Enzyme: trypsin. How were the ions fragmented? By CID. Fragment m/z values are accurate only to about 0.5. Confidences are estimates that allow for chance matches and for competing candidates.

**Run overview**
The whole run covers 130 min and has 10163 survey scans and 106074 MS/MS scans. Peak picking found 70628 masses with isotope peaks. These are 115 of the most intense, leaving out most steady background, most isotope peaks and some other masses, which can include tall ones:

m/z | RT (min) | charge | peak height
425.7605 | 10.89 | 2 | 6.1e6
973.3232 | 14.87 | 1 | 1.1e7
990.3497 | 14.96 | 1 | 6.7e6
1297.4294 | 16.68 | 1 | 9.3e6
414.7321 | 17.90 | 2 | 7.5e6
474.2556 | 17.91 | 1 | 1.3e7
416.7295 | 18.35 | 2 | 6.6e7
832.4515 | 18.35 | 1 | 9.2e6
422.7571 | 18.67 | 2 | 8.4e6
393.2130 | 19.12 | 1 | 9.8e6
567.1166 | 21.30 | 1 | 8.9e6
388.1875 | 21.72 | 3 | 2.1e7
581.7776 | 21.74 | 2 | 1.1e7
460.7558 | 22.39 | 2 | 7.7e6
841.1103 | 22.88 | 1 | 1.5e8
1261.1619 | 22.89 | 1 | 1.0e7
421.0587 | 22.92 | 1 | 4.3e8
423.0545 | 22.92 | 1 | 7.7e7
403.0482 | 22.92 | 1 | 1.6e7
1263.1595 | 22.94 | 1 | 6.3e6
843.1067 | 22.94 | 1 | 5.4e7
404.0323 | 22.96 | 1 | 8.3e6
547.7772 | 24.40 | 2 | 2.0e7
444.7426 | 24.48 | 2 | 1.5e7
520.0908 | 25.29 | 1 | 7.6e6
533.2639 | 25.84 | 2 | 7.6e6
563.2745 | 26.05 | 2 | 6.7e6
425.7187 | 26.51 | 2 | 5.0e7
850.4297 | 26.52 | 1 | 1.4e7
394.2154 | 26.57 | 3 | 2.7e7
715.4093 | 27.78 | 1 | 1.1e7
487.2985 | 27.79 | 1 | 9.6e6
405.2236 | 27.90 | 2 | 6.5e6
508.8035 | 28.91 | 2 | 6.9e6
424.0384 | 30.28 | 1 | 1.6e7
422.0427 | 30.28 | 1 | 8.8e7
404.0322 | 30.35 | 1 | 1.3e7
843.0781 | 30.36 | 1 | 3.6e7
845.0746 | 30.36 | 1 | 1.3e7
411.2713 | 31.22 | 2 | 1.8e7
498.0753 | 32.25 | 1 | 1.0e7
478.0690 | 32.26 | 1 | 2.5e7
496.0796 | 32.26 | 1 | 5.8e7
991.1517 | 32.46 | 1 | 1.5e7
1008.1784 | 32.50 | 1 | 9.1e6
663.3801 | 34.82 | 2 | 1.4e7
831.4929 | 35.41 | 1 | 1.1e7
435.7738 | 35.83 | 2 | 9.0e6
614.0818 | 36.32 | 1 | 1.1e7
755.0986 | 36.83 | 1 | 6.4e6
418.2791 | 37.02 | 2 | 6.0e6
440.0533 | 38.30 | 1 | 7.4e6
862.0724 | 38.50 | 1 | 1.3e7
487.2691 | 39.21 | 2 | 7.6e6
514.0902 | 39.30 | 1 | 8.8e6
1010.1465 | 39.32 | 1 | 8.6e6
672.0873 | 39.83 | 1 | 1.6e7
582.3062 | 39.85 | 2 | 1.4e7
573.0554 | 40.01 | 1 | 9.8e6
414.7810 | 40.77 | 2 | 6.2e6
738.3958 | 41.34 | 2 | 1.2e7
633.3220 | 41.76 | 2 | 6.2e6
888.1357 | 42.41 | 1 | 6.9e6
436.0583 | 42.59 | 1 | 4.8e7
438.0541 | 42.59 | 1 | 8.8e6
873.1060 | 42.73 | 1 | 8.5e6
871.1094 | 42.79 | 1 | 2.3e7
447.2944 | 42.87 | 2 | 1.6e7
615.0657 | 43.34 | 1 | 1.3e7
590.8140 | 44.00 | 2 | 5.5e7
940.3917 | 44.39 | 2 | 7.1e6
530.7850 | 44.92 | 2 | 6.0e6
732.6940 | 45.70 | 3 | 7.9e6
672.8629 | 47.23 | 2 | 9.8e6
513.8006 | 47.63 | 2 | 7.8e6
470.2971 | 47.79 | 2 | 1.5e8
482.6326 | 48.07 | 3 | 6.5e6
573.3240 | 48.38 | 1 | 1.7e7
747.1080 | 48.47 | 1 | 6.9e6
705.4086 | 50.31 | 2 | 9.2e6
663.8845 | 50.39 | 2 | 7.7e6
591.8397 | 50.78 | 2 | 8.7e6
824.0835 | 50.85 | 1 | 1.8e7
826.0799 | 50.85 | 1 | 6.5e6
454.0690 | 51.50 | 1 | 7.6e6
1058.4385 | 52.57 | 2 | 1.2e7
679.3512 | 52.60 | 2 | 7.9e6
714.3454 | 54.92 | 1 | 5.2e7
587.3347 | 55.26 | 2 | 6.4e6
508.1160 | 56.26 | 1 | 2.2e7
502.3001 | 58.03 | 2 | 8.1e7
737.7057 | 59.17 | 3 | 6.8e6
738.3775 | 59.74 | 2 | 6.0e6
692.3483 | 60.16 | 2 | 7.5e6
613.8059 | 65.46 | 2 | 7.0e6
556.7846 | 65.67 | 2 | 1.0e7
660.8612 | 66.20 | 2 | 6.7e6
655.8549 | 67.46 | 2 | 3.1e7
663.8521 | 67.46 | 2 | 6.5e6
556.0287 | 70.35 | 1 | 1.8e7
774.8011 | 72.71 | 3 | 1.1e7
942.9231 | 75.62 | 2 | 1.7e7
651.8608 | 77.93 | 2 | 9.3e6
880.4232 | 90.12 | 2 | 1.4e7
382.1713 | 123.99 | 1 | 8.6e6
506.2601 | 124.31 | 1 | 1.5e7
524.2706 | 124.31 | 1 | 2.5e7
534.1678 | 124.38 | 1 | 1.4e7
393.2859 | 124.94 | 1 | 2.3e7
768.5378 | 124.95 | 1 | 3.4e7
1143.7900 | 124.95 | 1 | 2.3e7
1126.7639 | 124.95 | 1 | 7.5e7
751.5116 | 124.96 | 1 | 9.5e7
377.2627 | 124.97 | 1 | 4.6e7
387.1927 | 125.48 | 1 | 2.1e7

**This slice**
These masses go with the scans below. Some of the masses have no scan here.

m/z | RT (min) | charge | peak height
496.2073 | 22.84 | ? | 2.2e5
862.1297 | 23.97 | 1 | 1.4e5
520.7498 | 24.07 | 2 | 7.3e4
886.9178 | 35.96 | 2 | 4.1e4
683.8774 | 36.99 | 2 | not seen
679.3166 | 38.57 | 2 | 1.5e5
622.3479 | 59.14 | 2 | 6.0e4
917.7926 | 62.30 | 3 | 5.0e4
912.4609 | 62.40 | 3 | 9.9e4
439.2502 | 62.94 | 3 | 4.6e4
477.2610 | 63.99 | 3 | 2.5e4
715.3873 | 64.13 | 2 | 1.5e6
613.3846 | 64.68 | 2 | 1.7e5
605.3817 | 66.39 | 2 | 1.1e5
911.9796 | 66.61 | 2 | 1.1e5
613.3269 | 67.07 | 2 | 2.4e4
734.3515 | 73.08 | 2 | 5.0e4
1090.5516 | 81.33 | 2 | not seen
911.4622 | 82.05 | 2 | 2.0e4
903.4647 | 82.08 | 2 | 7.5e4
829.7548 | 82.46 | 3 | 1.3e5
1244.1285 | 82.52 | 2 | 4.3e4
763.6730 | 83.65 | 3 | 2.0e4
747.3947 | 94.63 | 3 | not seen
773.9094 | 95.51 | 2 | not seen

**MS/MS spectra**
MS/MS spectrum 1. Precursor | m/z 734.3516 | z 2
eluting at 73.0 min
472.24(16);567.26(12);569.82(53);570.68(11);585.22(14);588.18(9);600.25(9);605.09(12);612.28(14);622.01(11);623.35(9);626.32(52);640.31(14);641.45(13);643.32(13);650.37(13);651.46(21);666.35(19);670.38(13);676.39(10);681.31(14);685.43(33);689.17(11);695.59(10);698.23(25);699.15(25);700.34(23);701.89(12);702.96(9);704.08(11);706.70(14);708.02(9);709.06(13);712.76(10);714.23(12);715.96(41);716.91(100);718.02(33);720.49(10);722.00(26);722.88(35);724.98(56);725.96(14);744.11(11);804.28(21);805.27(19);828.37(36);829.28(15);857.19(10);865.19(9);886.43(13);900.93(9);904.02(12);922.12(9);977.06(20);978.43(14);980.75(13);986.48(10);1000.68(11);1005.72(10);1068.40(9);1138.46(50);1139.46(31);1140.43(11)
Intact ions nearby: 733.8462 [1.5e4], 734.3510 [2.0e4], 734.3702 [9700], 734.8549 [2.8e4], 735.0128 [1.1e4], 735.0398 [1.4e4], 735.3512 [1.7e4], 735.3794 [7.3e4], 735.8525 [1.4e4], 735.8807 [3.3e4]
What it could be:
1) TDLPNVVEMYMR	60%
2) other	40%
Identified fragments:
mz,ion
600.25,y4
828.37,y6
1138.46,y9
569.82,y9++
626.32,y10++
640.31,b6
623.35,b6-NH3
724.98,parent-H2O++
829.28,y6 isotope
1139.46,y9 isotope

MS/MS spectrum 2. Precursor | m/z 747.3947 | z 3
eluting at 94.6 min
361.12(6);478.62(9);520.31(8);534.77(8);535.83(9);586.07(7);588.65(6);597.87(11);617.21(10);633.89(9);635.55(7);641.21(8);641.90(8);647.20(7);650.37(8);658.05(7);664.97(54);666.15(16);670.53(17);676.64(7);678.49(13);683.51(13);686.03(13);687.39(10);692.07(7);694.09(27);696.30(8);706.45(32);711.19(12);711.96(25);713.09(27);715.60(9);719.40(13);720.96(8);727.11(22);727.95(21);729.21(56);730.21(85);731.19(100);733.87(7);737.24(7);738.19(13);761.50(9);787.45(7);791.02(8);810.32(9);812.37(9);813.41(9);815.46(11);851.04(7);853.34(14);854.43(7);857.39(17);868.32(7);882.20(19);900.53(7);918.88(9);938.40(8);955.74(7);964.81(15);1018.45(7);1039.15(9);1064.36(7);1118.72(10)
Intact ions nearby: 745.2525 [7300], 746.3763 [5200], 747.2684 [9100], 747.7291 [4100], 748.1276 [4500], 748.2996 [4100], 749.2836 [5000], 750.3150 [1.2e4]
What it could be:
1) VNVSELAVEELTVSEYLAFK	90%
Identified fragments:
mz,ion
857.39,y7
586.07,y10++
650.37,y11++
812.37,b8
535.83,b10++
882.20,b16++
696.30,b7-NH3
633.89,b12-H2O++
683.51,b13-H2O++
727.11,b14-H2O++

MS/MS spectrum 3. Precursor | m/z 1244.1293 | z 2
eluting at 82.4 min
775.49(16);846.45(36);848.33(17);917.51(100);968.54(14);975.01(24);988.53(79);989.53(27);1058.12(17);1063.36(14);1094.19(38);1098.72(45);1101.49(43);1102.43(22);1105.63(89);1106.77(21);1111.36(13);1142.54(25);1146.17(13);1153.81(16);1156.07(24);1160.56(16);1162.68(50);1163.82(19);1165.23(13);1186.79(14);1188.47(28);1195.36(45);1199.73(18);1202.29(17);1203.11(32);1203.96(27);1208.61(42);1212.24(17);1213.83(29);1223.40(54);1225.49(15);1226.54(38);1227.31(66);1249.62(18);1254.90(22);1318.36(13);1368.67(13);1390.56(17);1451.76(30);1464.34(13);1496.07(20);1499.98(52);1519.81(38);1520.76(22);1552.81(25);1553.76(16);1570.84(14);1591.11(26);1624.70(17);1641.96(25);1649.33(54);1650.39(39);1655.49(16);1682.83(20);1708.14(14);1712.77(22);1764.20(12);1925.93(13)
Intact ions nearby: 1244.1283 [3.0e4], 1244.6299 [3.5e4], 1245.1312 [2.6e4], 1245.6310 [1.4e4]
What it could be:
1) ALYGGTGNYASALFLAAANANSLEK	90%
Identified fragments:
mz,ion
775.49,y7
846.45,y8
917.51,y9
988.53,y10
1101.49,y11
1519.81,y15
1208.61,y24++
968.54,b10
1570.84,b16
1641.96,b17
1712.77,b18
1368.67,b14-H2O
1552.81,b16-H2O
989.53,y10 isotope
1102.43,y11 isotope
1520.76,y15 isotope

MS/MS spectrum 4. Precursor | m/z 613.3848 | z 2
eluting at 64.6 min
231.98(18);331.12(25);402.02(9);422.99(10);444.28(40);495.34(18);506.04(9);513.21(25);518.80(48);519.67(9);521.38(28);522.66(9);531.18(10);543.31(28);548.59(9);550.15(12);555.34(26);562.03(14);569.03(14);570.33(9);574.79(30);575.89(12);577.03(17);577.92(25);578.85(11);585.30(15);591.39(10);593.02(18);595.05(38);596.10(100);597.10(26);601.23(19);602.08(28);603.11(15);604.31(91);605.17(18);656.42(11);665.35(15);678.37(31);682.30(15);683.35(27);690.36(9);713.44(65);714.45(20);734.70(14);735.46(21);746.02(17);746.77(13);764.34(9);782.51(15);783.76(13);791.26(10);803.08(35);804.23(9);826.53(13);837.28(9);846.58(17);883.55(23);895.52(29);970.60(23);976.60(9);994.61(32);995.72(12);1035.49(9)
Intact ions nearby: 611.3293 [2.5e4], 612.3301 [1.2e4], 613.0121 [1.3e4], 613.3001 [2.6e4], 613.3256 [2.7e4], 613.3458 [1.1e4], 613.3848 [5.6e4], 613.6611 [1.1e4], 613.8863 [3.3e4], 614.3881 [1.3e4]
What it could be:
1) LAASGLGLVLVGR	99%
Identified fragments:
mz,ion
231.98,y2
331.12,y3
444.28,y4
543.31,y5
656.42,y6
713.44,y7
826.53,y8
883.55,y9
970.60,y10
521.38,y11++
513.21,b6
570.33,b7
683.35,b8
782.51,b9
895.52,b10
994.61,b11
495.34,b6-H2O
665.35,b8-H2O
764.34,b9-H2O
976.60,b11-H2O
604.31,parent-H2O++
714.45,y7 isotope
995.72,b11 isotope

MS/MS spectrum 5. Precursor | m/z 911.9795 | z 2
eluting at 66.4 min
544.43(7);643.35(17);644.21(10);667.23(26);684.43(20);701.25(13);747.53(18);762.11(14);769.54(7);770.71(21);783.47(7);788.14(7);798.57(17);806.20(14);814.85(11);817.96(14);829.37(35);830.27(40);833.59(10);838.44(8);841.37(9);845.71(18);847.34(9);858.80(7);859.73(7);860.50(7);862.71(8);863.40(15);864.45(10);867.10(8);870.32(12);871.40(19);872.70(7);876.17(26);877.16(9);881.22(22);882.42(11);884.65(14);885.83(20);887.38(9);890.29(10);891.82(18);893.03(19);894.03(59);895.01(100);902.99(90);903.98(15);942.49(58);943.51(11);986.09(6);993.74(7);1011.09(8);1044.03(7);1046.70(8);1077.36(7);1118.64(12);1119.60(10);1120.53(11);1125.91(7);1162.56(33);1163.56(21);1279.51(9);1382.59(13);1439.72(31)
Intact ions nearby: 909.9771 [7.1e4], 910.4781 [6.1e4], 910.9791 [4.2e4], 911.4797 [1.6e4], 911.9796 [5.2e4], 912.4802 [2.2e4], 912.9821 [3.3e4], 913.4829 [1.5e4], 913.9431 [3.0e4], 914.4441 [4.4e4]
What it could be:
1) QVGVGGYGYPAMVALNVK	99%
Identified fragments:
mz,ion
544.43,y5
643.35,y6
942.49,y9
1162.56,y11
1382.59,y13
1439.72,y14
798.57,y16++
881.22,b9
1279.51,b13
701.25,b8-NH3
863.40,b9-H2O
902.99,parent-H2O++
864.45,b9-H2O isotope
943.51,y9 isotope
1163.56,y11 isotope

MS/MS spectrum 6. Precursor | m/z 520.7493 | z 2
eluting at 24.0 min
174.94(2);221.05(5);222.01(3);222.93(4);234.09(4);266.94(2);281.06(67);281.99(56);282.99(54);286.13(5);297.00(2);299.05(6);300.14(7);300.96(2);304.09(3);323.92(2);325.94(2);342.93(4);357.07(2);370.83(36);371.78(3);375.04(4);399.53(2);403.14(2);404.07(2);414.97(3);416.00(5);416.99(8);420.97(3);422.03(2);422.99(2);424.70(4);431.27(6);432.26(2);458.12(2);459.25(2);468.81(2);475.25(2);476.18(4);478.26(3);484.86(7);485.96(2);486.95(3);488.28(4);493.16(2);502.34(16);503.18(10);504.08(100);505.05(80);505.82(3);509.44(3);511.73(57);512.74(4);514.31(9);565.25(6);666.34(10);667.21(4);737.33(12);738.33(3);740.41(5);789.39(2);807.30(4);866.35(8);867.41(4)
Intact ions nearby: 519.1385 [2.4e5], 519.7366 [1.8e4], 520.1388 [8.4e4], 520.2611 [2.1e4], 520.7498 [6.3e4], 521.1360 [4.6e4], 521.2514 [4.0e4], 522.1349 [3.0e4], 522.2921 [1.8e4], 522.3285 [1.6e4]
What it could be:
1) SSEATSMISK	99%
Identified fragments:
mz,ion
234.09,y2
478.26,y4
565.25,y5
666.34,y6
737.33,y7
174.94,b2
304.09,b3
375.04,b4
476.18,b5
807.30,b8
286.13,b3-H2O
357.07,b4-H2O
458.12,b5-H2O
789.39,b8-H2O
511.73,parent-H2O++
667.21,y6 isotope
738.33,y7 isotope

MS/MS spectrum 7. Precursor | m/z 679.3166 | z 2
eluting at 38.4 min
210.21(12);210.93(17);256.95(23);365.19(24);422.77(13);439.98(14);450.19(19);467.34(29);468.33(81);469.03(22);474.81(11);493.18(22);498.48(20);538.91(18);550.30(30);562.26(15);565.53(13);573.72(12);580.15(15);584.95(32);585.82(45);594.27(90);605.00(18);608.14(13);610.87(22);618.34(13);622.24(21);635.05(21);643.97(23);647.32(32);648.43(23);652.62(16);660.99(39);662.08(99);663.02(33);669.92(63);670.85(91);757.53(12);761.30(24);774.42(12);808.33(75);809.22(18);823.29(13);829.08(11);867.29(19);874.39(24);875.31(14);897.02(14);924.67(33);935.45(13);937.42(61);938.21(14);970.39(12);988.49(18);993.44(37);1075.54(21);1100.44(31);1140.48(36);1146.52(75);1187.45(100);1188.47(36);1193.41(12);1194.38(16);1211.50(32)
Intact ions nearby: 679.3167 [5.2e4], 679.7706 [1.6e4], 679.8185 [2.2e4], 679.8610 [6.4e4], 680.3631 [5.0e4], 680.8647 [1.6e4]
What it could be:
1) AVSYEEGEQFAK	99%
Identified fragments:
mz,ion
365.19,y3
493.18,y4
622.24,y5
808.33,y7
937.42,y8
1100.44,y9
1187.45,y10
594.27,y10++
643.97,y11++
550.30,b5
993.44,b9
1140.48,b10
1211.50,b11
1193.41,b11-H2O
809.22,y7 isotope
1188.47,y10 isotope

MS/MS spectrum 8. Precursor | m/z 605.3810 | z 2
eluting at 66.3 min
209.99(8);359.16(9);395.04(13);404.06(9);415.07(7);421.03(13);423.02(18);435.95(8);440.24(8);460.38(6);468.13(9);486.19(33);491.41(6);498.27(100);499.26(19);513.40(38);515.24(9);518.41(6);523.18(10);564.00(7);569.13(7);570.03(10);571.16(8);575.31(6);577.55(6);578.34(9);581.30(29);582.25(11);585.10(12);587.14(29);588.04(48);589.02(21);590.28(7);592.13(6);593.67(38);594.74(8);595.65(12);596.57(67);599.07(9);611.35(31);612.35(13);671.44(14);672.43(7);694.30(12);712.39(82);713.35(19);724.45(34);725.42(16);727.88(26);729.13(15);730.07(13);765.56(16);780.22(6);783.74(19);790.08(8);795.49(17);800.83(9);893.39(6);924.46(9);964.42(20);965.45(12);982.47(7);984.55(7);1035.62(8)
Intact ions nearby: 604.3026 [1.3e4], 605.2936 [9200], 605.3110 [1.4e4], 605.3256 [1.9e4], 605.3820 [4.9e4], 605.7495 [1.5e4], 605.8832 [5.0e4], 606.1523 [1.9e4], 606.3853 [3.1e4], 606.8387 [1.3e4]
What it could be:
1) AITEAILPIIR	99%
Identified fragments:
mz,ion
498.27,y4
611.35,y5
724.45,y6
795.49,y7
924.46,y8
513.40,y9++
570.03,y10++
415.07,b4
486.19,b5
712.39,b7
1035.62,b10
468.13,b5-H2O
581.30,b6-H2O
694.30,b7-H2O
596.57,parent-H2O++
499.26,y4 isotope
582.25,b6-H2O isotope
612.35,y5 isotope
713.35,b7 isotope
725.42,y6 isotope

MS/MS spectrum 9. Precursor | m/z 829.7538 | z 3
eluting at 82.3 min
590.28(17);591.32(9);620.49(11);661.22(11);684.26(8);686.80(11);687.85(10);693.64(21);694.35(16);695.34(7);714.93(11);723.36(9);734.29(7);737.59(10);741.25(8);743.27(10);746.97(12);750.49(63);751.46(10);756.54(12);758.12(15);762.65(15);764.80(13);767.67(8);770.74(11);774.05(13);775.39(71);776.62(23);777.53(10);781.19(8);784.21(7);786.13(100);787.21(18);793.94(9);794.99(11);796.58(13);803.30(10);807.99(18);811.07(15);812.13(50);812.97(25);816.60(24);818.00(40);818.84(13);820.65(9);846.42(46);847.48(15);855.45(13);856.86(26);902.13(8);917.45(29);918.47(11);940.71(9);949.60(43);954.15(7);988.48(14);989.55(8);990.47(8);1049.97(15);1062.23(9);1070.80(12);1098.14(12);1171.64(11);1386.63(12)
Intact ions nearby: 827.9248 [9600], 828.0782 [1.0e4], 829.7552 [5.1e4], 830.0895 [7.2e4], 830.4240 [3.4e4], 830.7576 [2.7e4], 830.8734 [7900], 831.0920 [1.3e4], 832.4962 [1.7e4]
Same neutral mass as scan 3, at another charge and at about the same time. The peaks in common include that scan's y7, y8, y9 and y10.
What it could be:
1) ALYGGTGNYASALFLAAANANSLEK	90%
Identified fragments:
mz,ion
590.28,y5
661.22,y6
775.39,y7
846.42,y8
917.45,y9
988.48,y10
1070.80,y22++
734.29,b8
620.49,b13++
1386.63,b14
750.49,b15++
786.13,b16++
856.86,b18++
949.60,b20++
1049.97,b22++
954.15,y19-H2O++
591.32,y5 isotope
847.48,y8 isotope
918.47,y9 isotope
989.55,y10 isotope

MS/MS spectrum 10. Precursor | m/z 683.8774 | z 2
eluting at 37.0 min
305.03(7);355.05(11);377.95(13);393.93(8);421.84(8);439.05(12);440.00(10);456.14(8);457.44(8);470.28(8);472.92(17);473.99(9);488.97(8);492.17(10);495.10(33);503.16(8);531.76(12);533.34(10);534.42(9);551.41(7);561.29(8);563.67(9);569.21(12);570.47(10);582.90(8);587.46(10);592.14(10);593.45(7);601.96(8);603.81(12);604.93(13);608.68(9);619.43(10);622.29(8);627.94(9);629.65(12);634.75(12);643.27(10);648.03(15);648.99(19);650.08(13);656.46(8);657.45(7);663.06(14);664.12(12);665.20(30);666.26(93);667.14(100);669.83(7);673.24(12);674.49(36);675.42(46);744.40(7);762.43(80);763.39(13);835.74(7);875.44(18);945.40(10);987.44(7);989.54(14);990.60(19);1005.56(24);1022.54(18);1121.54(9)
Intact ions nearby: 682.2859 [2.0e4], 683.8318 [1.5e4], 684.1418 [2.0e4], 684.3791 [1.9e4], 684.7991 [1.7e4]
What it could be:
1) SSAVFIPHGPGAVK	90%
Identified fragments:
mz,ion
665.20,y7
762.43,y8
875.44,y9
1022.54,y10
492.17,b5
744.40,y8-H2O
1121.54,y11 or b12
674.49,parent-H2O++
763.39,y8 isotope

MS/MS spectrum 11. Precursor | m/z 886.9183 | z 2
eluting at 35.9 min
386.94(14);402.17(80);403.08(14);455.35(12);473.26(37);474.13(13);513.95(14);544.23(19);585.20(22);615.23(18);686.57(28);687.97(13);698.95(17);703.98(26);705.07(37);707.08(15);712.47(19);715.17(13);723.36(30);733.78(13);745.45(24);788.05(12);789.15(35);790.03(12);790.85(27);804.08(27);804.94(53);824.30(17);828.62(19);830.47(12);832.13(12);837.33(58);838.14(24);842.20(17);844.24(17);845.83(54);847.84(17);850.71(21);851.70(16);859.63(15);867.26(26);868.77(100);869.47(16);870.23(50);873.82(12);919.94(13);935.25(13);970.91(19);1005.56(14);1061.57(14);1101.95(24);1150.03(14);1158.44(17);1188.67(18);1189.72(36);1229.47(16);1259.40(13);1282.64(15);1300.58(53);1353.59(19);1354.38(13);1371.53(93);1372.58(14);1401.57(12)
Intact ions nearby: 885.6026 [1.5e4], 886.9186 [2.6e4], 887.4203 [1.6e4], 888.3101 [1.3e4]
What it could be:
1) ASAAAAAADEEEAAAAPSAK	90%
Identified fragments:
mz,ion
402.17,y4
473.26,y5
544.23,y6
615.23,y7
1259.40,y13
1401.57,y15
585.20,b8
1158.44,b13
1229.47,b14
1300.58,b15
1371.53,b16
1353.59,b16-H2O
403.08,y4 isotope
474.13,y5 isotope
1372.58,b16 isotope

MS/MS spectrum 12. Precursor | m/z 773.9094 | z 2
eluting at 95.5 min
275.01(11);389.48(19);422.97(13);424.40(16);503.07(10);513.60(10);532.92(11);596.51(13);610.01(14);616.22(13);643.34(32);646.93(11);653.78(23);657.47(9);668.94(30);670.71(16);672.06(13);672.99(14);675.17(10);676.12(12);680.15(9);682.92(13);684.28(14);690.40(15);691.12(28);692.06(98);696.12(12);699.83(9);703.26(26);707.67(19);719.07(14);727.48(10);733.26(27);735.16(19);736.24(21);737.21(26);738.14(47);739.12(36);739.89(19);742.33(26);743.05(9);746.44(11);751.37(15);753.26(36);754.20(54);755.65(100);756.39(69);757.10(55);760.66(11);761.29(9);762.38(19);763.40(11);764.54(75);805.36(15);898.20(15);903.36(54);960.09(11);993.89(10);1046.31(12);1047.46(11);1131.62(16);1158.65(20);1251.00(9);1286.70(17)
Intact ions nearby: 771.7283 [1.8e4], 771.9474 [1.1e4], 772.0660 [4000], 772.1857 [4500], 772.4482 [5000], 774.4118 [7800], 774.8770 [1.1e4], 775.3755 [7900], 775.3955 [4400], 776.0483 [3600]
What it could be:
1) [+42.0106]-M[+15.9949]ILGGLVDSLTGANK	90%
Identified fragments:
mz,ion
690.40,y7
805.36,y8
1131.62,y12
643.34,b6
742.33,b7
1158.65,b11
1286.70,b13
275.01,a2
764.54,parent-H2O++

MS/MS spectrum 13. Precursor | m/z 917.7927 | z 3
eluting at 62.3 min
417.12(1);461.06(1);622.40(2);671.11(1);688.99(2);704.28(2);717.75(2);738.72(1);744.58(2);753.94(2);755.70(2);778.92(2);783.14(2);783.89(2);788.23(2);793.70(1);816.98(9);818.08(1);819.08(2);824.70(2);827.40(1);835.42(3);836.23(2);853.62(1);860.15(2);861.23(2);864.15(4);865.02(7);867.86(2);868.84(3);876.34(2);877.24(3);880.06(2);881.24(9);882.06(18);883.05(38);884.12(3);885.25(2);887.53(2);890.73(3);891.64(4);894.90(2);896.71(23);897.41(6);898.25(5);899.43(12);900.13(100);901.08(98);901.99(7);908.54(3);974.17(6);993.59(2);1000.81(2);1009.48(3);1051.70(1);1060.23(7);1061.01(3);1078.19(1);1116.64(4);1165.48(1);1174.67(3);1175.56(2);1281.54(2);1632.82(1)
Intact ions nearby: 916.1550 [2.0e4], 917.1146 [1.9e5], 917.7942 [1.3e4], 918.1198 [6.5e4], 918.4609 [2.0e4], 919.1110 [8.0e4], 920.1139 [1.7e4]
What it could be:
1) [+42.0106]-M[+15.9949]NTDITASVKPEYPVVDRNPAFTK	90%
Identified fragments:
mz,ion
622.40,y11++
881.24,y15++
974.17,y17++
1009.48,y18++
1060.23,y19++
1116.64,y20++
816.98,y14++ or y22+++

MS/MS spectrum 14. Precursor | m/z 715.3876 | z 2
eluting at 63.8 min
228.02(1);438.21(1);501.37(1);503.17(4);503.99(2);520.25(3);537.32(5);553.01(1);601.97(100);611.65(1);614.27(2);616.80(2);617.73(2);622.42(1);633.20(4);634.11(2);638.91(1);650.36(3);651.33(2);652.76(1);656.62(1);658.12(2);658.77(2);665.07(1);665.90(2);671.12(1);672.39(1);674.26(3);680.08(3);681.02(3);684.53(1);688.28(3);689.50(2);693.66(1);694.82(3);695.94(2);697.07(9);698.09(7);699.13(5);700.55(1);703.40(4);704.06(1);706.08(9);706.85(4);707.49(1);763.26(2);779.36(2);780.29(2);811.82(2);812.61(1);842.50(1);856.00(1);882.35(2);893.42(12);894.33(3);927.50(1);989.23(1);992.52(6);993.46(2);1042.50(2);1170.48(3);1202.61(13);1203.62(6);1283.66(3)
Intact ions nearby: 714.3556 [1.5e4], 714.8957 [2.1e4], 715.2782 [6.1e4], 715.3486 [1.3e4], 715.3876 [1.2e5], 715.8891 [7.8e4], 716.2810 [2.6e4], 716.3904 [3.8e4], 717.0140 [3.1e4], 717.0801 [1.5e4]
What it could be:
1) LNPLVNEFDQIK	99%
Identified fragments:
mz,ion
503.17,y4
650.36,y5
779.36,y6
893.42,y7
992.52,y8
1202.61,y10
601.97,y10++
537.32,b5
1170.48,b10
1283.66,b11
520.25,b5-NH3
706.08,parent-H2O++
894.33,y7 isotope
993.46,y8 isotope
1203.62,y10 isotope

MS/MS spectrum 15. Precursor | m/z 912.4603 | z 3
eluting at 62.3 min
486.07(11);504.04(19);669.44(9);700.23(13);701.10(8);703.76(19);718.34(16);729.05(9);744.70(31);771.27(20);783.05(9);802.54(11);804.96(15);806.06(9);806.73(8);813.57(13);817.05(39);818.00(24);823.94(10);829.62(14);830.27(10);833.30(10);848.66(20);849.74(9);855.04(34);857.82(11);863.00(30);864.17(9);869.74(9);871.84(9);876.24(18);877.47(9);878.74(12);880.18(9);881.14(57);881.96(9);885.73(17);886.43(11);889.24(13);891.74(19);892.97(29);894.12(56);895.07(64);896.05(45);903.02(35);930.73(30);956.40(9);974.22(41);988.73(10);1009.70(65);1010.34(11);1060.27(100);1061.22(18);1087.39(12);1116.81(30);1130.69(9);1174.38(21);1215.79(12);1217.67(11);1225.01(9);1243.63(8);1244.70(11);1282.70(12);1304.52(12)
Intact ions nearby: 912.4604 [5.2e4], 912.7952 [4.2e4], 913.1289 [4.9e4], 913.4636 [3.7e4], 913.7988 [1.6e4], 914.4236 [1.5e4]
Against scan 13, the neutral mass is about 16.00 Da lighter. Shared peaks include scan 13's y15++, y17++, y18++, y19++ and y20++.
What it could be:
1) [+42.0106]-MNTDITASVKPEYPVVDRNPAFTK	99%
Identified fragments:
mz,ion
833.30,y7
1243.63,y11
703.76,y12++
881.14,y15++
930.73,y16++
974.22,y17++
1009.70,y18++
1060.27,y19++
1116.81,y20++
744.70,y20+++
1174.38,y21++
1225.01,y22++
855.04,y23+++
504.04,b4
718.34,b6
876.24,b8
1087.39,b19++
1244.70,b22++
486.07,b4-H2O
700.23,b6-H2O
771.27,b7-H2O
817.05,y14++ or y22+++
701.10,b6-H2O isotope

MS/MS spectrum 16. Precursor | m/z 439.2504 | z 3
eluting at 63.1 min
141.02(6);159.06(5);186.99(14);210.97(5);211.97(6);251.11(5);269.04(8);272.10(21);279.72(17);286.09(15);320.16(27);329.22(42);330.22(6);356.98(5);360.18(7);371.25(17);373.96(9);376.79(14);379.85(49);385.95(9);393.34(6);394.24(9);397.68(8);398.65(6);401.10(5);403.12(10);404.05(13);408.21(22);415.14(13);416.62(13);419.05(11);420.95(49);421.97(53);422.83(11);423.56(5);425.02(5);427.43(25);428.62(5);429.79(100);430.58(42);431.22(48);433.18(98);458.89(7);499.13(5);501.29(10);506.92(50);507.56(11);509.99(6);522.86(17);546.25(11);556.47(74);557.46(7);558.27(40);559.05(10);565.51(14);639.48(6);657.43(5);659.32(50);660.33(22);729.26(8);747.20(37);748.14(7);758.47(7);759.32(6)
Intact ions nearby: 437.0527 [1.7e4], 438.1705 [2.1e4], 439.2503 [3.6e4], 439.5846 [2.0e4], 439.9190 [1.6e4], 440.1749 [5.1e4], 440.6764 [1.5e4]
What it could be:
1) ADVFLLVGTQPR	99%
Identified fragments:
mz,ion
272.10,y2
501.29,y4
251.11,y4++
558.27,y5
279.72,y5++
657.43,y6
329.22,y6++
385.95,y7++
565.51,y10++
186.99,b2
286.09,b3
433.18,b4
546.25,b5
659.32,b6
758.47,b7
379.85,b7++
408.21,b8++
458.89,b9++
522.86,b10++
320.16,y6-H2O++
376.79,y7-H2O++
415.14,b4-H2O
159.06,a2
660.33,b6 isotope

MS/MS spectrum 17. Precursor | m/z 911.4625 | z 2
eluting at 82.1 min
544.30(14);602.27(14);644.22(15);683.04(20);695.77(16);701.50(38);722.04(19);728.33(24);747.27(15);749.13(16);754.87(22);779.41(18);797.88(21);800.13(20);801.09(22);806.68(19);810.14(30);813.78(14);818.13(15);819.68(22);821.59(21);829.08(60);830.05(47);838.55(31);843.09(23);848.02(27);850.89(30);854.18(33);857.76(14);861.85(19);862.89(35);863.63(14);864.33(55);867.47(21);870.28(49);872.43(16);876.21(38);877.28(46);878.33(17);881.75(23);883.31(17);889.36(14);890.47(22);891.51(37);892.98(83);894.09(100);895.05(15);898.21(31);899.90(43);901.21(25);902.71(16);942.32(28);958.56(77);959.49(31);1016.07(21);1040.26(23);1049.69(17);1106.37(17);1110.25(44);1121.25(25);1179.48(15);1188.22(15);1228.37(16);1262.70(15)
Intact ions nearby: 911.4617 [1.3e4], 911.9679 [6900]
What it could be:
1) [-17.0265]-QVGVGGYGYPAM[+15.9949]VALNVK	90%
Identified fragments:
mz,ion
544.30,y5
958.56,y9
728.33,y14++
806.68,y16++
644.22,b7
701.50,b8
864.33,b9
1179.48,b12
902.71,parent-H2O++
959.49,y9 isotope

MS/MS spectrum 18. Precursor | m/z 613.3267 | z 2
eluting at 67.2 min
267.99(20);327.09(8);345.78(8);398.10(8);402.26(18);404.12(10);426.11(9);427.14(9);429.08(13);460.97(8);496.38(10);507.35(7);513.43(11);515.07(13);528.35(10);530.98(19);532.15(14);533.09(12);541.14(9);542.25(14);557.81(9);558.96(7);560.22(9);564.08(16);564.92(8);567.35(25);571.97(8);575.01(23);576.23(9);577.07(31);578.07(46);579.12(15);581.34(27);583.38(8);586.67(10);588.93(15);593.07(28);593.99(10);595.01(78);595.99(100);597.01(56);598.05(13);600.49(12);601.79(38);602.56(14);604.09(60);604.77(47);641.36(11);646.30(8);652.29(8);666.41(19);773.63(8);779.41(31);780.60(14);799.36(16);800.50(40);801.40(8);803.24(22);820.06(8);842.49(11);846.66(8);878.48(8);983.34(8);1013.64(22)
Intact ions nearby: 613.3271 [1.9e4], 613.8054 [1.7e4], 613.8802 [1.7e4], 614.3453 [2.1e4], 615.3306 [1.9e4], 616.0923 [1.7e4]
What it could be:
1) AIELFAFDTAK	90%
Identified fragments:
mz,ion
581.34,y5
652.29,y6
799.36,y7
578.07,y10++
604.09,parent-H2O++

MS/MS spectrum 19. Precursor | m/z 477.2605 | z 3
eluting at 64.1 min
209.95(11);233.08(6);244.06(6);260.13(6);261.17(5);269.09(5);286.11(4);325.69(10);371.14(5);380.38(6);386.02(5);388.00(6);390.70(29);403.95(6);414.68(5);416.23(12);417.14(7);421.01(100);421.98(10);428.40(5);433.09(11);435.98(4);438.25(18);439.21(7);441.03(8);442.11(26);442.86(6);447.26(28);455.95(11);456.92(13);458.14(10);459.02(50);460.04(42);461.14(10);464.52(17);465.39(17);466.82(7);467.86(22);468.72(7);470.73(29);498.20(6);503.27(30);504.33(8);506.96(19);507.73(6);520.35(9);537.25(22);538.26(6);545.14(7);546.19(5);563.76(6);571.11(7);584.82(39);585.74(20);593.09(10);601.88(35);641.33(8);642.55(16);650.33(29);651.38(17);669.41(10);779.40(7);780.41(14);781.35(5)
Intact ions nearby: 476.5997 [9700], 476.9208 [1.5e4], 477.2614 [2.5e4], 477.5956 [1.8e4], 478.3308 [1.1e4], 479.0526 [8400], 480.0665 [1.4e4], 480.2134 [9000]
Same neutral mass as scan 14, at another charge and at about the same time. Recurring here: scan 14's b5, y4, y5, y6 and y10++.
What it could be:
1) LNPLVNEFDQIK	99%
Identified fragments:
mz,ion
260.13,y2
503.27,y4
650.33,y5
779.40,y6
447.26,y7++
601.88,y10++
438.25,b4
537.25,b5
780.41,b7
464.52,b8++
642.55,b11++
439.21,b4 isotope
504.33,y4 isotope
538.26,b5 isotope
781.35,b7 isotope

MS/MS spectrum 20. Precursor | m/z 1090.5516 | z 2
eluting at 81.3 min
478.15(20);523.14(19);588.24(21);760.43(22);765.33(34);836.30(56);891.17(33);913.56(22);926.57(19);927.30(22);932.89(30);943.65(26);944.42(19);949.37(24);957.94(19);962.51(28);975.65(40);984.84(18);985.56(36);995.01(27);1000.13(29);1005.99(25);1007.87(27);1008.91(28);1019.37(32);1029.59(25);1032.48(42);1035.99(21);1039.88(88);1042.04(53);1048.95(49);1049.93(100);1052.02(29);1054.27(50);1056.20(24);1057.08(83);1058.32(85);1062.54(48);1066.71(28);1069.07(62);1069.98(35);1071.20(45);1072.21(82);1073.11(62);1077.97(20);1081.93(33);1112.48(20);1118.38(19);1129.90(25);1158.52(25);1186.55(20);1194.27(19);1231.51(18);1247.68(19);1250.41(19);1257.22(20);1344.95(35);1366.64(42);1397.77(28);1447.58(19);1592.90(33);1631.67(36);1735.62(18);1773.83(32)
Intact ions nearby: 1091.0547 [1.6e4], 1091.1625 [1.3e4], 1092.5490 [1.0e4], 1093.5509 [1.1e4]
What it could be:
1) AQQLFTVEQWLATDAAPYK	55%
2) other	45%
Identified fragments:
mz,ion
478.15,y4
765.33,y7
836.30,y8
949.37,y9
1592.90,y14
927.30,y16++
588.24,b5
1231.51,b10
1631.67,b14
1773.83,b16
1397.77,b12-H2O
760.43,a7
1081.93,parent-H2O++

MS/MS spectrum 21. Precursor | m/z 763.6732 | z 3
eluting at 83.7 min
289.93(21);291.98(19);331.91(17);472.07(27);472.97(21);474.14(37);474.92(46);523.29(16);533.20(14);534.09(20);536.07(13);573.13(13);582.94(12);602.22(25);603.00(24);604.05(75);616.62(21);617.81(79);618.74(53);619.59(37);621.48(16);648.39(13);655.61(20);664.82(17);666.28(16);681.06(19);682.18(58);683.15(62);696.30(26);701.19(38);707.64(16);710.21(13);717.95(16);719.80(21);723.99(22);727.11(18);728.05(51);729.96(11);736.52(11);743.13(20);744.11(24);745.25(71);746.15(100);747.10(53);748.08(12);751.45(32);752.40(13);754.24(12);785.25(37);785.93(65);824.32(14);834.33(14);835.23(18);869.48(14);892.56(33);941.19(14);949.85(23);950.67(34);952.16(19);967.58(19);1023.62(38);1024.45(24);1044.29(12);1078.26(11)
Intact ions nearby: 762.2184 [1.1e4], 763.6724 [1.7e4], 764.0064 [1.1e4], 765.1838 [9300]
What it could be:
1) ELFDDVMEELDKQYQDDR picked at isotope +1	99%
Identified fragments:
mz,ion
533.20,y4
696.30,y5
824.32,y6
655.61,y10++
719.80,y11++
785.25,y12++
835.23,y13++
892.56,y14++
949.85,y15++
1023.62,y16++
723.99,b12-H2O++
602.22,b5-H2O or b10-H2O++

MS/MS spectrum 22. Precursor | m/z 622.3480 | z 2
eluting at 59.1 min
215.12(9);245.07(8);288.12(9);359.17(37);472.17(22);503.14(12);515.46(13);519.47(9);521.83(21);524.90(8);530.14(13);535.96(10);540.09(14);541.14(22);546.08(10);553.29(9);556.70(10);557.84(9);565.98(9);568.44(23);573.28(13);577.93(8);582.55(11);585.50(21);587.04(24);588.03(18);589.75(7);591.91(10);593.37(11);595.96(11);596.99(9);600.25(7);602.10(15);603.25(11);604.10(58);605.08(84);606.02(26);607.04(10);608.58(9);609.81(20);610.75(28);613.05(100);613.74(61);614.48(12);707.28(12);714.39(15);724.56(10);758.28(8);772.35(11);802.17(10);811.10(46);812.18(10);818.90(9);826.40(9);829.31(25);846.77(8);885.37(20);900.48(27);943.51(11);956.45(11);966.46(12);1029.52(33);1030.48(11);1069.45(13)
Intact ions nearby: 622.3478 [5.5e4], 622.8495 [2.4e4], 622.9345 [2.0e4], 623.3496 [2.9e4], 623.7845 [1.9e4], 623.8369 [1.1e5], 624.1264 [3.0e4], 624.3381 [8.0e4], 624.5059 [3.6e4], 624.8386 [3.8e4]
What it could be:
1) LTEADELIALR	99%
Identified fragments:
mz,ion
288.12,y2
359.17,y3
472.17,y4
585.50,y5
714.39,y6
829.31,y7
900.48,y8
1029.52,y9
515.46,y9++
565.98,y10++
215.12,b2
530.14,b5
772.35,b7
885.37,b8
956.45,b9
1069.45,b10
613.05,parent-H2O++
1030.48,y9 isotope

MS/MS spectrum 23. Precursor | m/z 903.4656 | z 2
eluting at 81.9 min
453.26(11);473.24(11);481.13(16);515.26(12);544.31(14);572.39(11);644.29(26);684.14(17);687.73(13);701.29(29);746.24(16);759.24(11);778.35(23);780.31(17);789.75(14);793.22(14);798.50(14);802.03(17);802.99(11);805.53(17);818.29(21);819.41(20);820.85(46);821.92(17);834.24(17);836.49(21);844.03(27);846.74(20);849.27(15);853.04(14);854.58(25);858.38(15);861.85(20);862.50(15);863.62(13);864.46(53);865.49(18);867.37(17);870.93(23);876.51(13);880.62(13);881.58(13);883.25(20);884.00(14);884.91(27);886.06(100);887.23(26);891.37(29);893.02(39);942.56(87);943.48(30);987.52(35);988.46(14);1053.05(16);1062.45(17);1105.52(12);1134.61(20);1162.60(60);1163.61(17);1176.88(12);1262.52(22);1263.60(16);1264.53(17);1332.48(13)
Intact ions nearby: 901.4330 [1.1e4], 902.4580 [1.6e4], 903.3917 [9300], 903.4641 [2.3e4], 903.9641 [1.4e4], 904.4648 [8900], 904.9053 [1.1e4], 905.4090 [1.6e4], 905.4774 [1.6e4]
Against scan 17, this peptide measures about 15.99 Da lighter. Shared peaks include that scan's b7, b8, b9 and y5. Shifted by that mass, divided by the ion's charge: scan 17's y9 to 942.56, y16++ to 798.50.
What it could be:
1) [-17.0265]-QVGVGGYGYPAMVALNVK	90%
Identified fragments:
mz,ion
473.24,y4
544.31,y5
942.56,y9
1105.52,y10
1162.60,y11
798.50,y16++
481.13,b6
644.29,b7
701.29,b8
864.46,b9
1262.52,b13
453.26,a6
865.49,b9 isotope
943.48,y9 isotope
1163.61,y11 isotope
1263.60,b13 isotope

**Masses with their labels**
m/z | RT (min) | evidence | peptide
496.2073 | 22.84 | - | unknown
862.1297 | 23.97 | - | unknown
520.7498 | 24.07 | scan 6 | SSEATSMISK
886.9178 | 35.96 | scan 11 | ASAAAAAADEEEAAAAPSAK
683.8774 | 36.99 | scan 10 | SSAVFIPHGPGAVK
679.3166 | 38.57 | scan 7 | AVSYEEGEQFAK
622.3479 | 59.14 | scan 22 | LTEADELIALR
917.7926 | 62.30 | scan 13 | [+42.0106]-M[+15.9949]NTDITASVKPEYPVVDRNPAFTK
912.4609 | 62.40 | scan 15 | [+42.0106]-MNTDITASVKPEYPVVDRNPAFTK
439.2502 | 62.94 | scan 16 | ADVFLLVGTQPR
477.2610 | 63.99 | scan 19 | LNPLVNEFDQIK
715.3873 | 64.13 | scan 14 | LNPLVNEFDQIK
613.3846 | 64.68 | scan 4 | LAASGLGLVLVGR
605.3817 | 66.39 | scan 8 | AITEAILPIIR
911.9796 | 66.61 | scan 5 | QVGVGGYGYPAMVALNVK
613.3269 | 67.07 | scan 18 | AIELFAFDTAK
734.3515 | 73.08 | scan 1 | TDLPNVVEMYMR (uncertain)
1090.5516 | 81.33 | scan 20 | AQQLFTVEQWLATDAAPYK (uncertain)
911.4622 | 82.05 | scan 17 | [-17.0265]-QVGVGGYGYPAM[+15.9949]VALNVK
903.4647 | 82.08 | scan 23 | [-17.0265]-QVGVGGYGYPAMVALNVK
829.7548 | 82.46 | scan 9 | ALYGGTGNYASALFLAAANANSLEK
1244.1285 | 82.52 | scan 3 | ALYGGTGNYASALFLAAANANSLEK
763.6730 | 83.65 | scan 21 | ELFDDVMEELDKQYQDDR picked at isotope +1
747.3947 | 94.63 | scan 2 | VNVSELAVEELTVSEYLAFK
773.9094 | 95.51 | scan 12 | [+42.0106]-M[+15.9949]ILGGLVDSLTGANK